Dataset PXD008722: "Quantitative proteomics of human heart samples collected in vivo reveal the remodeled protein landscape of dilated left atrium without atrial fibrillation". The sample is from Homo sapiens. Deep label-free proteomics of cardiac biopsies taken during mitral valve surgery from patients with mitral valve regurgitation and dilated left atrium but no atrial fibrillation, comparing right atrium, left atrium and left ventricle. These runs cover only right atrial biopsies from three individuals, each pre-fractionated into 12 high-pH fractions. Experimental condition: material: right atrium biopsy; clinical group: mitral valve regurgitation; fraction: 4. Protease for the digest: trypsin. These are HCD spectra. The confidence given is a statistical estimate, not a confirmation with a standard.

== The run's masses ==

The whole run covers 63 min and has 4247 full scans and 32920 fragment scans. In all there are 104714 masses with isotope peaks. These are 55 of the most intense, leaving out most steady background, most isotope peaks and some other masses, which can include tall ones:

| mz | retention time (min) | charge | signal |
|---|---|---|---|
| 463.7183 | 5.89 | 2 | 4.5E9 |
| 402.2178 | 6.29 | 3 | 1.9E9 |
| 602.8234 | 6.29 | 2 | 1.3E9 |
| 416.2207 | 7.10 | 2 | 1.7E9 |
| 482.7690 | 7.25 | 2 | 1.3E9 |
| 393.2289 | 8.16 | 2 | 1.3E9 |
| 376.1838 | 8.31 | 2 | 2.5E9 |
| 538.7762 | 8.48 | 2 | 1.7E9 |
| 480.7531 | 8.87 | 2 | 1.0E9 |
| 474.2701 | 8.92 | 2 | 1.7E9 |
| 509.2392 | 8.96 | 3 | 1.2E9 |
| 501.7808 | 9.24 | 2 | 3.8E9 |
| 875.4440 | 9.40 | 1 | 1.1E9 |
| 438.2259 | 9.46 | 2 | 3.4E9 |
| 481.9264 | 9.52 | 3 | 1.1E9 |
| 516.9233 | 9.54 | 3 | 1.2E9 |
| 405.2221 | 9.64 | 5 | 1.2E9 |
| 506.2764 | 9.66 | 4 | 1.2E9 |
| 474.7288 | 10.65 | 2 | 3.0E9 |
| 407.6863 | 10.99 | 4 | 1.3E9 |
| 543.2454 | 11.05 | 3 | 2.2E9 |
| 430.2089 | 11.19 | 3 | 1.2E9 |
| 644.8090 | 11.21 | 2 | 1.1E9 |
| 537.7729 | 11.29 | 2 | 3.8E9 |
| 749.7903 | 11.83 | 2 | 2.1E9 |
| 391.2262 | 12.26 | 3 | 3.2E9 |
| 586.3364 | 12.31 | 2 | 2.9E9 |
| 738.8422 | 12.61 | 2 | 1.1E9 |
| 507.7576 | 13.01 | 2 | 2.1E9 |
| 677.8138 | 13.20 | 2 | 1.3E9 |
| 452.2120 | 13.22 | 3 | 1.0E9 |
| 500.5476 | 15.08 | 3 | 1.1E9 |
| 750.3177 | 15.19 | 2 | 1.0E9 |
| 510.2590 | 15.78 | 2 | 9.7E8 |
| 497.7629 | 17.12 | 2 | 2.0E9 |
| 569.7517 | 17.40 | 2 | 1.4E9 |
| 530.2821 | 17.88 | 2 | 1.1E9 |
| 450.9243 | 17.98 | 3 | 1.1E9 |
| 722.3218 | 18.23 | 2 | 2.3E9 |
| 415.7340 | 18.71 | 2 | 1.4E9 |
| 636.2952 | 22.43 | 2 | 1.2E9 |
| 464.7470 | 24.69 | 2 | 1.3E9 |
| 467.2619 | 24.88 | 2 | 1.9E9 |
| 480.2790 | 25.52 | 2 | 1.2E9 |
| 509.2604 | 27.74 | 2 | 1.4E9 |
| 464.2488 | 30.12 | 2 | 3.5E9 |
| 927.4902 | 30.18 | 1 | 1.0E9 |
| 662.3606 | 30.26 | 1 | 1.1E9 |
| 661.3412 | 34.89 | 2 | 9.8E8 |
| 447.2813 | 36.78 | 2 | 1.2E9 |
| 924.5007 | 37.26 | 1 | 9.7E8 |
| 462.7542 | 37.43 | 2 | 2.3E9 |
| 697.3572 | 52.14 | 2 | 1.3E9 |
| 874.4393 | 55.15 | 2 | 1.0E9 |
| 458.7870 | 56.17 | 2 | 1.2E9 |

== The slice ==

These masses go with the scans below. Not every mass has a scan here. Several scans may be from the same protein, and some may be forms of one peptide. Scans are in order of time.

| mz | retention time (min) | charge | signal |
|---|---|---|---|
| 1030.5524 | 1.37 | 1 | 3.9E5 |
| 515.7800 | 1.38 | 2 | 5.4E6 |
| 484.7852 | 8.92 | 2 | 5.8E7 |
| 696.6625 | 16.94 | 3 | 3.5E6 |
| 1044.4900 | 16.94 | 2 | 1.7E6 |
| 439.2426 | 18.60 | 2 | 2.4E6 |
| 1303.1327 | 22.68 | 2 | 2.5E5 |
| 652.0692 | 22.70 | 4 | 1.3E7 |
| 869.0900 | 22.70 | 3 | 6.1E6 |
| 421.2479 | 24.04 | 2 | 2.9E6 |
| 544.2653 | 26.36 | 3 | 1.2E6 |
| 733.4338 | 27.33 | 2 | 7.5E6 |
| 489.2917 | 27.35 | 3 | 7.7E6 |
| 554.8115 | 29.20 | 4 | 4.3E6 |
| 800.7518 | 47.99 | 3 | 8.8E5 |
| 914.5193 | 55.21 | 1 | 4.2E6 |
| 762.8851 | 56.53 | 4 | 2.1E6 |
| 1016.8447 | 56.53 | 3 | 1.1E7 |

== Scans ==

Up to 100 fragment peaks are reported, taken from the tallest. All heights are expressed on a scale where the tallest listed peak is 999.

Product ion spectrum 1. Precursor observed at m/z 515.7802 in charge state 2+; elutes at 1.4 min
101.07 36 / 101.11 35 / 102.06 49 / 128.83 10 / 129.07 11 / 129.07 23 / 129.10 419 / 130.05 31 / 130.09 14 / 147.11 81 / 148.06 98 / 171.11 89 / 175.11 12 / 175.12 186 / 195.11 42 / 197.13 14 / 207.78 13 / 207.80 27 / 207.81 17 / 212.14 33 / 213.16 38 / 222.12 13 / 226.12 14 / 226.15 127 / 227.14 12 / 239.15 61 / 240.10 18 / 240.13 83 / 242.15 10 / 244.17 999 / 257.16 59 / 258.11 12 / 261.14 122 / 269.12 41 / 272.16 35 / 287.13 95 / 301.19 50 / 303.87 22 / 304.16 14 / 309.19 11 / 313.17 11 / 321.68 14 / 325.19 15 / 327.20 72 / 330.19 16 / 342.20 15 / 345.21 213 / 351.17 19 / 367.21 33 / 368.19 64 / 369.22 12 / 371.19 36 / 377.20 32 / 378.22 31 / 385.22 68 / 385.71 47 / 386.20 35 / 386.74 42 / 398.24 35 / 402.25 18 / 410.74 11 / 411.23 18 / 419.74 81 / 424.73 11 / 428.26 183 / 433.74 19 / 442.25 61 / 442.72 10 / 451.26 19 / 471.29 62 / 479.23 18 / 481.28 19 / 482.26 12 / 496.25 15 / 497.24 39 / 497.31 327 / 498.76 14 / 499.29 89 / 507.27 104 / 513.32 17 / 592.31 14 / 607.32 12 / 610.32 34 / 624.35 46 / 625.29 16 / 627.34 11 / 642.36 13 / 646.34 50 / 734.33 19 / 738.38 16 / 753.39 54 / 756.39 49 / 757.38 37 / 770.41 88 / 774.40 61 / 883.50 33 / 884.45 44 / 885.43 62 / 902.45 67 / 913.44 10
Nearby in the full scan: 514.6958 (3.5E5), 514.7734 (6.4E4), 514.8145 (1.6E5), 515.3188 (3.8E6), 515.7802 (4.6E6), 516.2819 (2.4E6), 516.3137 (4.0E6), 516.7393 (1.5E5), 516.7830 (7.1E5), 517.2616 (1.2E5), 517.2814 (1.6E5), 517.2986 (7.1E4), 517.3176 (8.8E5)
Proposed sequence: KQQKEQLE, secure, 99%
From: Ubiquitin conjugation factor E4 A (UBE4A, Q14139)
Peak identities: 148.06 is y_1 | 261.14 is y_2 | 646.34 is y_5 | 774.40 is y_6 | 902.45 is y_7 | 257.16 is b_2 | 385.22 is b_3 | 513.32 is b_4 | 642.36 is b_5 | 321.68 is b_5^2 | 770.41 is b_6 | 385.71 is b_6^2 | 883.50 is b_7 | 442.25 is b_7^2 | 130.05 is y_1-H2O | 371.19 is y_3-H2O | 756.39 is y_6-H2O | 757.38 is y_6-NH3 | 884.45 is y_7-H2O | 885.43 is y_7-NH3 | 442.72 is y_7-H2O^2 | 239.15 is b_2-H2O | 240.13 is b_2-NH3 | 367.21 is b_3-H2O | 368.19 is b_3-NH3 | 624.35 is b_5-H2O | 313.17 is b_5-NH3^2 | 753.39 is b_6-NH3 | 377.20 is b_6-NH3^2 | 433.74 is b_7-NH3^2 | 101.11 is a_1 | 507.27 is prec-NH3^2 | 386.20 is internal QKE | 499.29 is internal KEQL | 101.07 is Q immonium | 102.06 is E immonium

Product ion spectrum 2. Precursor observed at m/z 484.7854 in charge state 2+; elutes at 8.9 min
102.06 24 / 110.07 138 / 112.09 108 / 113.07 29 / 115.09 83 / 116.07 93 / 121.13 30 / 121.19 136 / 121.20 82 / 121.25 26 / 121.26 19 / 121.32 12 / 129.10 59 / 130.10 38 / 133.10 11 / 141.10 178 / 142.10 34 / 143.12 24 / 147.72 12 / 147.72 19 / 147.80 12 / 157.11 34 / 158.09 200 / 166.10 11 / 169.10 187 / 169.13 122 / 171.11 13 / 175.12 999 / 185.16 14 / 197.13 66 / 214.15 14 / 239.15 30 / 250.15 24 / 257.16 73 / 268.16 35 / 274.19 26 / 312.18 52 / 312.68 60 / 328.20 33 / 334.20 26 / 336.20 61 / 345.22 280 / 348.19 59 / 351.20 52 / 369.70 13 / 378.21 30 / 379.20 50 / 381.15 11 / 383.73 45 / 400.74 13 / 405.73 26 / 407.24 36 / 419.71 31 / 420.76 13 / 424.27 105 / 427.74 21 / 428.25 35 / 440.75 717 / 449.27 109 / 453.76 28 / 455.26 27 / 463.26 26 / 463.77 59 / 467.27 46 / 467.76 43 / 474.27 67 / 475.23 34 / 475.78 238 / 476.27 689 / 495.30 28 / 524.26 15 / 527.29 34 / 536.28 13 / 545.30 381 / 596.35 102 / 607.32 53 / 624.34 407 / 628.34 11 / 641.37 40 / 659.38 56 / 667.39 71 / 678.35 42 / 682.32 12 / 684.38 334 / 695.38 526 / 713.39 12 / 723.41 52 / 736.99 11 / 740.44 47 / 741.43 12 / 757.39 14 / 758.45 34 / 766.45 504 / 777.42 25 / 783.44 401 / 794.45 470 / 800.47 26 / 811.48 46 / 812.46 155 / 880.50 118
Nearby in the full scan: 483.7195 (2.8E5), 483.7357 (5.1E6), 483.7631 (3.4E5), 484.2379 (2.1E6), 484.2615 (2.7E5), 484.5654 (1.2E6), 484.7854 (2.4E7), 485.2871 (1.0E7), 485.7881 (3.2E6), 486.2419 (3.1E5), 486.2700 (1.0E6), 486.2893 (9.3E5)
Proposed sequence: APVRAEAVR, secure, 99%
From: Myosin light chain kinase 3 (MYLK3, Q32MK0)
Peak identities: 175.12 is y_1 | 274.19 is y_2 | 345.22 is y_3 | 474.27 is y_4 | 545.30 is y_5 | 351.20 is y_6^2 | 800.47 is y_7 | 400.74 is y_7^2 | 449.27 is y_8^2 | 169.10 is b_2 | 268.16 is b_3 | 424.27 is b_4 | 495.30 is b_5 | 624.34 is b_6 | 312.68 is b_6^2 | 695.38 is b_7 | 348.19 is b_7^2 | 794.45 is b_8 | 157.11 is y_1-H2O | 158.09 is y_1-NH3 | 257.16 is y_2-NH3 | 328.20 is y_3-NH3 | 527.29 is y_5-H2O | 684.38 is y_6-NH3 | 783.44 is y_7-NH3 | 880.50 is y_8-NH3 | 440.75 is y_8-NH3^2 | 250.15 is b_3-H2O | 407.24 is b_4-NH3 | 239.15 is b_5-H2O^2 | 607.32 is b_6-NH3 | 678.35 is b_7-NH3 | 777.42 is b_8-NH3 | 141.10 is a_2 | 596.35 is a_6 | 667.39 is a_7 | 766.45 is a_8 | 475.78 is prec-H2O^2 | 476.27 is prec-NH3^2 | 143.12 is internal AV-CO | 169.13 is internal PV-CO | 171.11 is internal AV | 197.13 is internal PV | 102.06 is E immonium | 112.09 is R-NH3 immonium

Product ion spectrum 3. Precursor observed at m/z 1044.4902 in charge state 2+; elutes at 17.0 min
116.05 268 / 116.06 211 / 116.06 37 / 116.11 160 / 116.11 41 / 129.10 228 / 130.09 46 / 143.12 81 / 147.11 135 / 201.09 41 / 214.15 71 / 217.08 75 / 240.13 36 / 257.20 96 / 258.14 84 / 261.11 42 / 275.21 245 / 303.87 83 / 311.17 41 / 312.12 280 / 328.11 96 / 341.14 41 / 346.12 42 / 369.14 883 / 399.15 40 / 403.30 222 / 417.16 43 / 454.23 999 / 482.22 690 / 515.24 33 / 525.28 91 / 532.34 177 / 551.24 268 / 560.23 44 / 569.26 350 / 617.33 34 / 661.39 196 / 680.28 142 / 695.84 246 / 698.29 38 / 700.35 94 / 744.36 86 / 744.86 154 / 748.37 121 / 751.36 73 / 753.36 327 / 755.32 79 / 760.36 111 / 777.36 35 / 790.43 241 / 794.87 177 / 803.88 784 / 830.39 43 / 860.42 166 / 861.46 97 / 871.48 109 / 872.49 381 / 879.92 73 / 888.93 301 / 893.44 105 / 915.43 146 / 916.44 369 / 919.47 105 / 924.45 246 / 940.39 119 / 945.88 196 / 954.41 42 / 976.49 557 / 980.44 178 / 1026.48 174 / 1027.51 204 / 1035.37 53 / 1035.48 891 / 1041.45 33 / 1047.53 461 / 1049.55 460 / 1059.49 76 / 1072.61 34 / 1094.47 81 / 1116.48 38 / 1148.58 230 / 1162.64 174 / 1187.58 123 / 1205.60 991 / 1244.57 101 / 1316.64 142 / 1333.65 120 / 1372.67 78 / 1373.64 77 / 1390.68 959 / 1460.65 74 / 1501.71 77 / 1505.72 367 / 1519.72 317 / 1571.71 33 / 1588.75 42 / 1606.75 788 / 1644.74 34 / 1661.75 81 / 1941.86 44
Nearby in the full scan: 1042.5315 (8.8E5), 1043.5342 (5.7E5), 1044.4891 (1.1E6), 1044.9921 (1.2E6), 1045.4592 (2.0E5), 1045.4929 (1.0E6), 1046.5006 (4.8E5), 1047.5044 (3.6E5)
Proposed sequence: [-17.0265]-QEAGISEGQGTAGEEEEKKK, secure, 99%
From: Density-regulated protein (DENR, O43583)
Peak identities: 147.11 is y_1 | 275.21 is y_2 | 403.30 is y_3 | 532.34 is y_4 | 661.39 is y_5 | 790.43 is y_6 | 919.47 is y_7 | 976.49 is y_8 | 1047.53 is y_9 | 1148.58 is y_10 | 1205.60 is y_11 | 1333.65 is y_12 | 1390.68 is y_13 | 695.84 is y_13^2 | 1519.72 is y_14 | 760.36 is y_14^2 | 1606.75 is y_15 | 803.88 is y_15^2 | 860.42 is y_16^2 | 888.93 is y_17^2 | 924.45 is y_18^2 | 312.12 is b_3 | 369.14 is b_4 | 482.22 is b_5 | 569.26 is b_6 | 698.29 is b_7 | 755.32 is b_8 | 940.39 is b_10 | 1041.45 is b_11 | 1941.86 is b_19 | 129.10 is y_1-H2O | 130.09 is y_1-NH3 | 257.20 is y_2-H2O | 1187.58 is y_11-H2O | 1316.64 is y_12-NH3 | 1372.67 is y_13-H2O | 1373.64 is y_13-NH3 | 1501.71 is y_14-H2O | 751.36 is y_14-H2O^2 | 1588.75 is y_15-H2O | 794.87 is y_15-H2O^2 | 879.92 is y_17-H2O^2 | 551.24 is b_6-H2O | 680.28 is b_7-H2O | 1094.47 is b_12-H2O | 341.14 is a_4 | 454.23 is a_5 | 1035.48 is prec-H2O^2 | 201.09 is internal EA | 217.08 is internal SE | 240.13 is internal EK-H2O | 258.14 is internal EK

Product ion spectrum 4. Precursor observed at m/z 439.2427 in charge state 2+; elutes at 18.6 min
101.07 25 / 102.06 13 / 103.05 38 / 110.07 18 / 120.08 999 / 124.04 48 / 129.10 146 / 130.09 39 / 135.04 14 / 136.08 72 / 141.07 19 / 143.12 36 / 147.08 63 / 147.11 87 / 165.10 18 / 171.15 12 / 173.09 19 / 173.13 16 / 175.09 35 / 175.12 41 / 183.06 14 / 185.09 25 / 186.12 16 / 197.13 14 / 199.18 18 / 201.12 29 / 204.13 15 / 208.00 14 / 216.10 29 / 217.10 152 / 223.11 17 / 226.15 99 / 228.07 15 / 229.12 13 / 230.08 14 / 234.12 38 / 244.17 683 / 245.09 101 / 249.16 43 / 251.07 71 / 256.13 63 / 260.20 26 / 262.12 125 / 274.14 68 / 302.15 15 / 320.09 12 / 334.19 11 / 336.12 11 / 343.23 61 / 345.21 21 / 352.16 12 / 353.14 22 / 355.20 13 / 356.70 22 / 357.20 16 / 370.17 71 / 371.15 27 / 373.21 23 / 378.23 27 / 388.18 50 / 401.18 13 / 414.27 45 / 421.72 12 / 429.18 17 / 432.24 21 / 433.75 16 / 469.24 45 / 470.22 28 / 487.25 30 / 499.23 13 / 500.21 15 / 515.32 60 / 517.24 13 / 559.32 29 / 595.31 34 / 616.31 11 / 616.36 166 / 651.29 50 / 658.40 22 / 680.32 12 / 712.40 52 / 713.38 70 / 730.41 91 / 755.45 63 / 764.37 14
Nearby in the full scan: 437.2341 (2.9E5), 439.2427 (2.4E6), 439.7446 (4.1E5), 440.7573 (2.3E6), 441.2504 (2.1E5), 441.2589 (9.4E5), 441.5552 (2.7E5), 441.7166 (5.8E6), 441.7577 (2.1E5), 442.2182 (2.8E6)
Proposed sequence: FNTTAVPK, secure, 99%
From: Myozenin-2 (MYOZ2, Q9NPC6)
Peak identities: 147.11 is y_1 | 244.17 is y_2 | 343.23 is y_3 | 414.27 is y_4 | 515.32 is y_5 | 616.36 is y_6 | 730.41 is y_7 | 262.12 is b_2 | 129.10 is y_1-H2O | 130.09 is y_1-NH3 | 226.15 is y_2-H2O | 249.16 is y_5-H2O^2 | 712.40 is y_7-H2O | 713.38 is y_7-NH3 | 356.70 is y_7-H2O^2 | 357.20 is y_7-NH3^2 | 245.09 is b_2-NH3 | 517.24 is b_5-H2O | 616.31 is b_6-H2O | 234.12 is a_2 | 173.09 is internal TA | 197.13 is internal VP | 216.10 is internal NT | 256.13 is internal TTA-H2O | 274.14 is internal TTA | 373.21 is internal TTAV | 388.18 is internal NTTA | 120.08 is F immonium

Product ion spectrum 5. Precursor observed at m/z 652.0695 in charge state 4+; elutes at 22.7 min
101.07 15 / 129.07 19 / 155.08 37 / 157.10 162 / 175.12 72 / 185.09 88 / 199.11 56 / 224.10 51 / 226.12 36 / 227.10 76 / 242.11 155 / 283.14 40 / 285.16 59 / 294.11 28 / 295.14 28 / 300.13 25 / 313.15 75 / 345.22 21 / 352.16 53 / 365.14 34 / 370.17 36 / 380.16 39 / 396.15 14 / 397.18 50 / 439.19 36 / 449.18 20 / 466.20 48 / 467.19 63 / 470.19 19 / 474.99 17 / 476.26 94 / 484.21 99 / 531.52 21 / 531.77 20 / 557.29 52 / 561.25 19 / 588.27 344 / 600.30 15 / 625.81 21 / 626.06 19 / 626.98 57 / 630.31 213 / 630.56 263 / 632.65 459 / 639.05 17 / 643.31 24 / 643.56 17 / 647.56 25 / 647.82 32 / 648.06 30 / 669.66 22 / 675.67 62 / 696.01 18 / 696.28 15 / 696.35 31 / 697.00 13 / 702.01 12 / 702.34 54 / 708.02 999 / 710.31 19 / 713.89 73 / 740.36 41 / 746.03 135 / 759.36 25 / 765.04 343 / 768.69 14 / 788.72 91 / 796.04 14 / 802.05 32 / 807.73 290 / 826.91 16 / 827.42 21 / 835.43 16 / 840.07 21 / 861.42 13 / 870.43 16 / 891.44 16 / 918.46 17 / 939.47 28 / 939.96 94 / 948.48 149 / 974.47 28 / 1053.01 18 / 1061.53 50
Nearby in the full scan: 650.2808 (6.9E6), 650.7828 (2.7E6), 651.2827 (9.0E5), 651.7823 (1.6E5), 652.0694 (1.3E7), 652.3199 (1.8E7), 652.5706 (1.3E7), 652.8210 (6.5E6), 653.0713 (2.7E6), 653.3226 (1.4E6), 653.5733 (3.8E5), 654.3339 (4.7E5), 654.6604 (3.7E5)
Proposed sequence: SPGAGNPEPEQDC[+57.0215]AARAPVRAEAVR, secure, 99%
From: Myosin light chain kinase 3 (MYLK3, Q32MK0)
Peak identities: 175.12 is y_1 | 345.22 is y_3 | 713.89 is y_13^2 | 476.26 is y_13^3 | 835.43 is y_15^2 | 557.29 is y_15^3 | 600.30 is y_16^3 | 948.48 is y_17^2 | 632.65 is y_17^3 | 675.67 is y_18^3 | 1061.53 is y_19^2 | 708.02 is y_19^3 | 746.03 is y_20^3 | 765.04 is y_21^3 | 788.72 is y_22^3 | 807.73 is y_23^3 | 840.07 is y_24^3 | 630.31 is y_24^4 | 185.09 is b_2 | 242.11 is b_3 | 313.15 is b_4 | 370.17 is b_5 | 484.21 is b_6 | 710.31 is b_8 | 826.91 is y_15-NH3^2 | 891.44 is y_16-NH3^2 | 939.47 is y_17-H2O^2 | 939.96 is y_17-NH3^2 | 1053.01 is y_19-NH3^2 | 224.10 is b_3-H2O | 295.14 is b_4-H2O | 352.16 is b_5-H2O | 466.20 is b_6-H2O | 467.19 is b_6-NH3 | 157.10 is a_2 | 285.16 is a_4 | 647.56 is prec-H2O^4 | 647.82 is prec-NH3^4 | 129.07 is internal GA | 155.08 is internal PG | 199.11 is internal PE-CO | 226.12 is internal PGA | 227.10 is internal PE | 283.14 is internal PGAG | 300.13 is internal GAGN | 397.18 is internal PGAGN | 470.19 is internal PEQD | 696.28 is internal PEPEQD | 101.07 is Q immonium | 630.56 is y_24^4 iso1 | 648.06 is prec-NH3^4 iso1 | 827.42 is y_15-NH3^2 iso1

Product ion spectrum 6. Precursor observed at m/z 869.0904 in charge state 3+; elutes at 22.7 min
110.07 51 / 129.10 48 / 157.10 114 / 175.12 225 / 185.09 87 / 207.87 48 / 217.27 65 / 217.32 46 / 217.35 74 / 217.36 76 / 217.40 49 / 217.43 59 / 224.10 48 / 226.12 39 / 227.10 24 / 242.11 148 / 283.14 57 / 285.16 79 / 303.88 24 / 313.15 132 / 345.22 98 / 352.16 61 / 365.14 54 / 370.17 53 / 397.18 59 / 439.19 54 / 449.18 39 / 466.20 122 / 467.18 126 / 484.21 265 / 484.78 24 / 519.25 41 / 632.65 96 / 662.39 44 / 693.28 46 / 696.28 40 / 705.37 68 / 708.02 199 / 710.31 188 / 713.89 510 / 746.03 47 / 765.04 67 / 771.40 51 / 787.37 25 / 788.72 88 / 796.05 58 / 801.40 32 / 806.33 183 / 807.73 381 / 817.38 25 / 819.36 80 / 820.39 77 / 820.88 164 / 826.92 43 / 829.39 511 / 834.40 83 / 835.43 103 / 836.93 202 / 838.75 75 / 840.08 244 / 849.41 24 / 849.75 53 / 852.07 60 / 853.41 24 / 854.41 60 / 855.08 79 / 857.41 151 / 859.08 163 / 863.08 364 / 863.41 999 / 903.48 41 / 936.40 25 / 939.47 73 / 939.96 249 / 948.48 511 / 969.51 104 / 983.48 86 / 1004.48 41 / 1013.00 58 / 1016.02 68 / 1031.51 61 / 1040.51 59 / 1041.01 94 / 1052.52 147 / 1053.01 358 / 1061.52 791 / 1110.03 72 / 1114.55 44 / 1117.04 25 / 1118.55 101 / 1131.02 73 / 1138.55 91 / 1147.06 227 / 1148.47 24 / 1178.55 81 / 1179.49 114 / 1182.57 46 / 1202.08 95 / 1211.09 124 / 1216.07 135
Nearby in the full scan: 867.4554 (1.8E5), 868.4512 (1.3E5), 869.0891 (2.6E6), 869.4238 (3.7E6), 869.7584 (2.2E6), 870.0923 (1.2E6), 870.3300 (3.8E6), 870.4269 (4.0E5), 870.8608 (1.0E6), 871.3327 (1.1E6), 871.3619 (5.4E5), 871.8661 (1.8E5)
Same neutral mass as scan 5, in a different charge state and at about the same time. The peaks in common include that scan's y_3, y_13^2, y_15^2, y_17^2, y_19^2, y_22^3, y_23^3 and y_24^3.
Proposed sequence: SPGAGNPEPEQDC[+57.0215]AARAPVRAEAVR, secure, 99%
From: Myosin light chain kinase 3 (MYLK3, Q32MK0)
Peak identities: 175.12 is y_1 | 345.22 is y_3 | 484.78 is y_9^2 | 713.89 is y_13^2 | 771.40 is y_14^2 | 835.43 is y_15^2 | 948.48 is y_17^2 | 1013.00 is y_18^2 | 1061.52 is y_19^2 | 1118.55 is y_20^2 | 1147.06 is y_21^2 | 1182.57 is y_22^2 | 788.72 is y_22^3 | 1211.09 is y_23^2 | 807.73 is y_23^3 | 840.08 is y_24^3 | 185.09 is b_2 | 242.11 is b_3 | 313.15 is b_4 | 370.17 is b_5 | 484.21 is b_6 | 710.31 is b_8 | 936.40 is b_10 | 1179.49 is b_12 | 1131.02 is b_22^2 | 1216.07 is b_24^2 | 705.37 is y_13-NH3^2 | 826.92 is y_15-NH3^2 | 939.47 is y_17-H2O^2 | 939.96 is y_17-NH3^2 | 1004.48 is y_18-NH3^2 | 1052.52 is y_19-H2O^2 | 1053.01 is y_19-NH3^2 | 1110.03 is y_20-NH3^2 | 1138.55 is y_21-NH3^2 | 1202.08 is y_23-H2O^2 | 224.10 is b_3-H2O | 352.16 is b_5-H2O | 466.20 is b_6-H2O | 467.18 is b_6-NH3 | 693.28 is b_8-NH3 | 157.10 is a_2 | 285.16 is a_4 | 863.08 is prec-H2O^3 | 863.41 is prec-NH3^3 | 226.12 is internal PGA | 227.10 is internal PE | 283.14 is internal PGAG | 397.18 is internal PGAGN | 696.28 is internal PEPEQD

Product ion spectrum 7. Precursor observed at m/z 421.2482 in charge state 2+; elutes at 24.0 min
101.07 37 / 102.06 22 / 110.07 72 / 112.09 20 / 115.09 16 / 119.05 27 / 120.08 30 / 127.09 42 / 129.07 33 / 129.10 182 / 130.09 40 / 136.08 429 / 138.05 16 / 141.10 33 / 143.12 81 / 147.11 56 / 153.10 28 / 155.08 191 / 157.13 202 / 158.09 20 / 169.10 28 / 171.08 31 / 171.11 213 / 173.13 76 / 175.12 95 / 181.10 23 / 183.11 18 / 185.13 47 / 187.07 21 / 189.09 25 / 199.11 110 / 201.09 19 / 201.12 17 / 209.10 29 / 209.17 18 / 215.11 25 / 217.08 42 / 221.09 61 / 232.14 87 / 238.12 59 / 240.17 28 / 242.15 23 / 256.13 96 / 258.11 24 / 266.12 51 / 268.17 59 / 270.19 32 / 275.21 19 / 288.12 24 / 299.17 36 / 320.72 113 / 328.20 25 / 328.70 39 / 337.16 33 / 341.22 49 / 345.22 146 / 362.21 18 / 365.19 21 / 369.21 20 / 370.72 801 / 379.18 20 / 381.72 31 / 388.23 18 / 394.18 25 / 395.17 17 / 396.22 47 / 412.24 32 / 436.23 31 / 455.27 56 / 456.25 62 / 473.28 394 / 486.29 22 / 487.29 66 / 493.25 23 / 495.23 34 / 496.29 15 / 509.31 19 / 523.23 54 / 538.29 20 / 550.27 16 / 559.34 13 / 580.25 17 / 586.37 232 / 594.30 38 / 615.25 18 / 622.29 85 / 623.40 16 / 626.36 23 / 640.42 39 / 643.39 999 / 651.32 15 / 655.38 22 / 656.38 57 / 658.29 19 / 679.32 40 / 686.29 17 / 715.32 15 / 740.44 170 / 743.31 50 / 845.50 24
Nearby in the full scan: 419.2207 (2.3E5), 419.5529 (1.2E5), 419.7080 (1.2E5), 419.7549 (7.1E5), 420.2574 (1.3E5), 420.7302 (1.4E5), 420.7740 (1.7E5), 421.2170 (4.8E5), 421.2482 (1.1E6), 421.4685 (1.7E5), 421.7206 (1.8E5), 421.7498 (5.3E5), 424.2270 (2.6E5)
Proposed sequence: TPGIQIGR, secure, 99%
From: Medium-chain specific acyl-CoA dehydrogenase, mitochondrial (ACADM, P11310)
Peak identities: 175.12 is y_1 | 232.14 is y_2 | 345.22 is y_3 | 473.28 is y_4 | 586.37 is y_5 | 643.39 is y_6 | 740.44 is y_7 | 370.72 is y_7^2 | 199.11 is b_2 | 256.13 is b_3 | 369.21 is b_4 | 158.09 is y_1-NH3 | 215.11 is y_2-NH3 | 328.20 is y_3-NH3 | 455.27 is y_4-H2O | 456.25 is y_4-NH3 | 626.36 is y_6-NH3 | 362.21 is y_7-NH3^2 | 181.10 is b_2-H2O | 238.12 is b_3-H2O | 171.11 is a_2 | 341.22 is a_4 | 412.24 is prec-H2O^2 | 127.09 is internal PG-CO | 155.08 is internal PG | 242.15 is internal IQ | 268.17 is internal PGI | 299.17 is internal GIQ | 396.22 is internal PGIQ | 509.31 is internal PGIQI | 101.07 is Q immonium | 112.09 is R-NH3 immonium

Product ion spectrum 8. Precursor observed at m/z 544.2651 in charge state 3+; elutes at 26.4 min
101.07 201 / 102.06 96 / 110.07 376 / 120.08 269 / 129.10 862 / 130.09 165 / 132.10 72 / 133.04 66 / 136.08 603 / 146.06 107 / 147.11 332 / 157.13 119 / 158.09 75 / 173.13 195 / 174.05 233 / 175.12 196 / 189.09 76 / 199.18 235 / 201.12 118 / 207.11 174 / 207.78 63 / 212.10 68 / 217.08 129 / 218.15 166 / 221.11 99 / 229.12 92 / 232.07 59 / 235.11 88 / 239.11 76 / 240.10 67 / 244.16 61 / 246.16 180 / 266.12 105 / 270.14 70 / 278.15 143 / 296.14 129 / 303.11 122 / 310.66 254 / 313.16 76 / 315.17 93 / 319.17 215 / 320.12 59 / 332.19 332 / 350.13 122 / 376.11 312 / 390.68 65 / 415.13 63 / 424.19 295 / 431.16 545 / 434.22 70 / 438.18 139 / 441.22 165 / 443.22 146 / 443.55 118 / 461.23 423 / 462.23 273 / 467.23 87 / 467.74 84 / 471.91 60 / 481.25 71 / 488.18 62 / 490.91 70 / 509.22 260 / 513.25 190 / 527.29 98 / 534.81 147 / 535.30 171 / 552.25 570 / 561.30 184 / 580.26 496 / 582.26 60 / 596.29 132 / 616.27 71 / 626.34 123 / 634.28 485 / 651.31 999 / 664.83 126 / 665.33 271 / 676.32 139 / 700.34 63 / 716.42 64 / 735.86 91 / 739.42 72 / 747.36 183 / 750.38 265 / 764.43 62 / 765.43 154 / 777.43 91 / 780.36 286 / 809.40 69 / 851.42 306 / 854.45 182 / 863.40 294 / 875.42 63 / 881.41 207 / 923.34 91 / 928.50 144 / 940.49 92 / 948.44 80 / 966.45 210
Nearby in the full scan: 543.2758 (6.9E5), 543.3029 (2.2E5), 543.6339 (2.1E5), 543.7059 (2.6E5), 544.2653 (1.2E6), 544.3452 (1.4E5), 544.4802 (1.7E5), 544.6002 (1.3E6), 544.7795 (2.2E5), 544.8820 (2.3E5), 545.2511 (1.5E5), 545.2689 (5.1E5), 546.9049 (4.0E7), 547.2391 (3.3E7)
Proposed sequence: ASHQQLDTVW[+3.9949]ENAK, probable, 90%
From: Ecto-ADP-ribosyltransferase 3 (ART3, Q13508)
Peak identities: 147.11 is y_1 | 218.15 is y_2 | 332.19 is y_3 | 461.23 is y_4 | 651.31 is y_5 | 750.38 is y_6 | 851.42 is y_7 | 966.45 is y_8 | 296.14 is b_3 | 424.19 is b_4 | 552.25 is b_5 | 665.33 is b_6 | 780.36 is b_7 | 390.68 is b_7^2 | 881.41 is b_8 | 129.10 is y_1-H2O | 130.09 is y_1-NH3 | 201.12 is y_2-NH3 | 315.17 is y_3-NH3 | 443.22 is y_4-H2O | 634.28 is y_5-NH3 | 948.44 is y_8-H2O | 863.40 is b_8-H2O | 101.07 is Q immonium | 102.06 is E immonium | 110.07 is H immonium

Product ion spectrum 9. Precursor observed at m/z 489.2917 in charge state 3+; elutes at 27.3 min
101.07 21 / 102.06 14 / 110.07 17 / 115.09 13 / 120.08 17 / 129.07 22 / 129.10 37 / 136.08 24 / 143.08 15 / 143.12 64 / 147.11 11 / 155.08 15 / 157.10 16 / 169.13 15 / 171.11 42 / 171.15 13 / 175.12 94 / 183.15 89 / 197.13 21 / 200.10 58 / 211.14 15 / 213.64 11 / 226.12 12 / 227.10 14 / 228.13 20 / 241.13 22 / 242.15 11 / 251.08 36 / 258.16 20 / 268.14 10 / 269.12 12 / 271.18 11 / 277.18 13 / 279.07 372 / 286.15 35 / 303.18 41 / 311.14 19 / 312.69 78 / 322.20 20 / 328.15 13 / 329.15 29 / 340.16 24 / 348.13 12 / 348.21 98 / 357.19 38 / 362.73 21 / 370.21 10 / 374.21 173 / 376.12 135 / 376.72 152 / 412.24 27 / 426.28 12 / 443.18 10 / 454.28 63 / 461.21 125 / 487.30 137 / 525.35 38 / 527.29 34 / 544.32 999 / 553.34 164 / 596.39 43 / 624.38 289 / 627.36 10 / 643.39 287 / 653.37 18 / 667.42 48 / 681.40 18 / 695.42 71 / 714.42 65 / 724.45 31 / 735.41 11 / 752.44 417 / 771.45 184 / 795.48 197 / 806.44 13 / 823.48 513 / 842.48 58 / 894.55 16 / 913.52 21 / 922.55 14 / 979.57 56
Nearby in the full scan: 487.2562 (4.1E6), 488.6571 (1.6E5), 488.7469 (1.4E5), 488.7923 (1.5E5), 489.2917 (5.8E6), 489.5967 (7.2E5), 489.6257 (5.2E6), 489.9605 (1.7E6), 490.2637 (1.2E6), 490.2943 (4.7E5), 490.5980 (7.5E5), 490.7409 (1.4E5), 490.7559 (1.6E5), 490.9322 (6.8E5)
Proposed sequence: TRPVVAAGAVGLAQR, secure, 99%
From: Medium-chain specific acyl-CoA dehydrogenase, mitochondrial (ACADM, P11310)
Peak identities: 175.12 is y_1 | 303.18 is y_2 | 374.21 is y_3 | 487.30 is y_4 | 544.32 is y_5 | 643.39 is y_6 | 322.20 is y_6^2 | 714.42 is y_7 | 771.45 is y_8 | 842.48 is y_9 | 913.52 is y_10 | 258.16 is b_2 | 454.28 is b_4 | 553.34 is b_5 | 277.18 is b_5^2 | 624.38 is b_6 | 312.69 is b_6^2 | 695.42 is b_7 | 348.21 is b_7^2 | 752.44 is b_8 | 376.72 is b_8^2 | 823.48 is b_9 | 412.24 is b_9^2 | 922.55 is b_10 | 979.57 is b_11 | 286.15 is y_2-NH3 | 357.19 is y_3-NH3 | 527.29 is y_5-NH3 | 241.13 is b_2-NH3 | 426.28 is a_4 | 525.35 is a_5 | 596.39 is a_6 | 667.42 is a_7 | 724.45 is a_8 | 795.48 is a_9 | 894.55 is a_10 | 115.09 is internal AA-CO | 129.07 is internal AG | 129.10 is internal VG-CO | 143.08 is internal AA | 143.12 is internal VA-CO | 157.10 is internal VG | 169.13 is internal PV-CO | 171.11 is internal VA | 197.13 is internal PV | 200.10 is internal AQ | 228.13 is internal GAV | 242.15 is internal VAA | 370.21 is internal GLAQ | 101.07 is Q immonium

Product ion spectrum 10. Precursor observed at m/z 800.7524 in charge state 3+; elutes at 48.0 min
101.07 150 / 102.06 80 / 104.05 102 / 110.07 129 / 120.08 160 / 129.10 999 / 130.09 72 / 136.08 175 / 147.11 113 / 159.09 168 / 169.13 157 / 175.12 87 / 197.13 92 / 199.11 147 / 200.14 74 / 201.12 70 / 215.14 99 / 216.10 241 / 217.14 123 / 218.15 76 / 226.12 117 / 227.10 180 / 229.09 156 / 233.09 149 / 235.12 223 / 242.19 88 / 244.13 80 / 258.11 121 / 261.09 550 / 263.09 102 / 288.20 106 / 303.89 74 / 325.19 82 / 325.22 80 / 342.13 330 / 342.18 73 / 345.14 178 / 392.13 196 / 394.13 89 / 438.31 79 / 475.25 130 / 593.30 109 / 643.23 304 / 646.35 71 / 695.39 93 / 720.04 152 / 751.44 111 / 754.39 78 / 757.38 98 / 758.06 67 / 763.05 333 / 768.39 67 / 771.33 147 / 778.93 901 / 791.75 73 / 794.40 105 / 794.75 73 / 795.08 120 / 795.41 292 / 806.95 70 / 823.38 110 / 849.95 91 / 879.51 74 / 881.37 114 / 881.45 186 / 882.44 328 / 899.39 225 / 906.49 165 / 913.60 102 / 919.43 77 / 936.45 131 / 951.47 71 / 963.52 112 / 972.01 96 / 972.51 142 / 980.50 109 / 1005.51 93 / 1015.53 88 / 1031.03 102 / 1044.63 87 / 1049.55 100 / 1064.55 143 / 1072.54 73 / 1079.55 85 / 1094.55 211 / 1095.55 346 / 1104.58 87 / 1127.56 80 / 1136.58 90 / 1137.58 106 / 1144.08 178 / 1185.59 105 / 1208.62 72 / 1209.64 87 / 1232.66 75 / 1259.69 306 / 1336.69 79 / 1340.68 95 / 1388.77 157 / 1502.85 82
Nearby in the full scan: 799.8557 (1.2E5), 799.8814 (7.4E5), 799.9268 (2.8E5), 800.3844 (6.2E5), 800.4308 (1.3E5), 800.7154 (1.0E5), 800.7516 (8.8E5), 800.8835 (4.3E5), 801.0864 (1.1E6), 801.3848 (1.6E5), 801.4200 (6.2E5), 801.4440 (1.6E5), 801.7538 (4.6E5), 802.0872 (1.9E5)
Proposed sequence: no peptide assigned

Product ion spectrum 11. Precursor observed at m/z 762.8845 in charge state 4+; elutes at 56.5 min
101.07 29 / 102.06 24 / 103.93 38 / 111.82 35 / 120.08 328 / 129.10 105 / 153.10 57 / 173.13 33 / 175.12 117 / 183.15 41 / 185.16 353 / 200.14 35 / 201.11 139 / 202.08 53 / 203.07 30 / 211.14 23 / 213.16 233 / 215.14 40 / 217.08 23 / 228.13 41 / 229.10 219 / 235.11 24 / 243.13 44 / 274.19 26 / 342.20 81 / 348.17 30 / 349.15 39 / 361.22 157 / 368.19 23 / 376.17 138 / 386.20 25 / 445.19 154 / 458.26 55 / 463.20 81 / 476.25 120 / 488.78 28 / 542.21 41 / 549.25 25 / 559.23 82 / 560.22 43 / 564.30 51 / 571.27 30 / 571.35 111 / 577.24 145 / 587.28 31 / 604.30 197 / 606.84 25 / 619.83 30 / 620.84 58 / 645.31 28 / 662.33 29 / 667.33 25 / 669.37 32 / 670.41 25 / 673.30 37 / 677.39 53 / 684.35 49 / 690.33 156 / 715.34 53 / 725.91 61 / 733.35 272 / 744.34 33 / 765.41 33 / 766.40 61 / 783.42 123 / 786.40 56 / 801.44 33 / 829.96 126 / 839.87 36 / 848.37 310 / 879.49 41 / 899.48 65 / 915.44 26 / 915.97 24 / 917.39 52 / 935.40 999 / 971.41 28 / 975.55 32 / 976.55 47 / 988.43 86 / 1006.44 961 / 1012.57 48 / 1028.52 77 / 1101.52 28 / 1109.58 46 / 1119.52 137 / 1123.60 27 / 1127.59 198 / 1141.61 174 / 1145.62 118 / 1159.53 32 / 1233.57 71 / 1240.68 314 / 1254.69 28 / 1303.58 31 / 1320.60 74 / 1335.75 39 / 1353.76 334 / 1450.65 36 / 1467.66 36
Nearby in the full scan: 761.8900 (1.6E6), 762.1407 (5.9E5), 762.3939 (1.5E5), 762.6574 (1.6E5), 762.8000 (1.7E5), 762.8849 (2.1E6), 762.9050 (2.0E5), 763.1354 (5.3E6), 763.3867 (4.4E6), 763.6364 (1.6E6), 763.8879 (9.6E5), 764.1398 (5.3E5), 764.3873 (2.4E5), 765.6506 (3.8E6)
Proposed sequence: VLELDNVKSEIIPMFSNLASDEQDSVR, secure, 99%
From: Serine/threonine-protein phosphatase 2A 65 kDa regulatory subunit A alpha isoform (PPP2R1A, P30153)
Peak identities: 175.12 is y_1 | 274.19 is y_2 | 361.22 is y_3 | 476.25 is y_4 | 604.30 is y_5 | 733.35 is y_6 | 848.37 is y_7 | 935.40 is y_8 | 1006.44 is y_9 | 1119.52 is y_10 | 1233.57 is y_11 | 1320.60 is y_12 | 1467.66 is y_13 | 213.16 is b_2 | 342.20 is b_3 | 684.35 is b_6 | 783.42 is b_7 | 1127.59 is b_10 | 564.30 is b_10^2 | 1240.68 is b_11 | 620.84 is b_11^2 | 1353.76 is b_12 | 677.39 is b_12^2 | 725.91 is b_13^2 | 587.28 is y_5-NH3 | 715.34 is y_6-H2O | 917.39 is y_8-H2O | 988.43 is y_9-H2O | 1101.52 is y_10-H2O | 1303.58 is y_12-NH3 | 1450.65 is y_13-NH3 | 839.87 is y_15-NH3^2 | 667.33 is b_6-NH3 | 765.41 is b_7-H2O | 766.40 is b_7-NH3 | 1109.58 is b_10-H2O | 1335.75 is b_12-H2O | 899.48 is b_16-H2O^2 | 185.16 is a_2 | 183.15 is internal IP-CO | 200.14 is internal NL-CO | 201.11 is internal PM-CO | 202.08 is internal SN | 203.07 is internal SD | 211.14 is internal IP | 215.14 is internal LE-CO | 217.08 is internal SE | 228.13 is internal NL | 229.10 is internal PM | 235.11 is internal FS | 243.13 is internal LE | 349.15 is internal FSN | 376.17 is internal PMF | 386.20 is internal SNLA | 458.26 is internal KSEI | 463.20 is internal PMFS | 577.24 is internal PMFSN | 690.33 is internal PMFSNL | 101.07 is Q immonium | 102.06 is E immonium | 120.08 is F immonium

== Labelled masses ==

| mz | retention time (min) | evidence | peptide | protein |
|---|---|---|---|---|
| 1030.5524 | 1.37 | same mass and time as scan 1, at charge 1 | KQQKEQLE | UBE4A |
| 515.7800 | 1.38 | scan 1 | KQQKEQLE | UBE4A |
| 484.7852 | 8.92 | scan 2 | APVRAEAVR | MYLK3 |
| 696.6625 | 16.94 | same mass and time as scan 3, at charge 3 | [-17.0265]-QEAGISEGQGTAGEEEEKKK | DENR |
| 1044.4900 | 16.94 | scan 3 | [-17.0265]-QEAGISEGQGTAGEEEEKKK | DENR |
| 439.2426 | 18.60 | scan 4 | FNTTAVPK | MYOZ2 |
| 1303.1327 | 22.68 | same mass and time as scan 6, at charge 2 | SPGAGNPEPEQDC[+57.0215]AARAPVRAEAVR | MYLK3 |
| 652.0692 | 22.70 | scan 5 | SPGAGNPEPEQDC[+57.0215]AARAPVRAEAVR | MYLK3 |
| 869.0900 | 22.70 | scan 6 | SPGAGNPEPEQDC[+57.0215]AARAPVRAEAVR | MYLK3 |
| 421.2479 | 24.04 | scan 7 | TPGIQIGR | ACADM |
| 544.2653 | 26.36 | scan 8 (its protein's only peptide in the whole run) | ASHQQLDTVW[+3.9949]ENAK | ART3 (rests on one peptide) |
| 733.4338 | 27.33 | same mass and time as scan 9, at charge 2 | TRPVVAAGAVGLAQR | ACADM |
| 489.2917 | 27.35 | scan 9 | TRPVVAAGAVGLAQR | ACADM |
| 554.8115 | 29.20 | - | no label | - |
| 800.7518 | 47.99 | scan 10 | no label | - |
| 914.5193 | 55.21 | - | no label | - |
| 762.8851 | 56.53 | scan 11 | VLELDNVKSEIIPMFSNLASDEQDSVR | PPP2R1A |
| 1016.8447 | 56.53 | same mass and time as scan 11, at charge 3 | VLELDNVKSEIIPMFSNLASDEQDSVR | PPP2R1A |

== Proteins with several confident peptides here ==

- Scans 2, 5 and 6: 2 peptides of Myosin light chain kinase 3 (MYLK3, Q32MK0). These scans cover residues 450-474 of its 819 residues.
- Scans 7 and 9: 2 peptides of Medium-chain specific acyl-CoA dehydrogenase, mitochondrial (ACADM, P11310). These scans cover residues 228-235 and 280-294 of its 421 residues.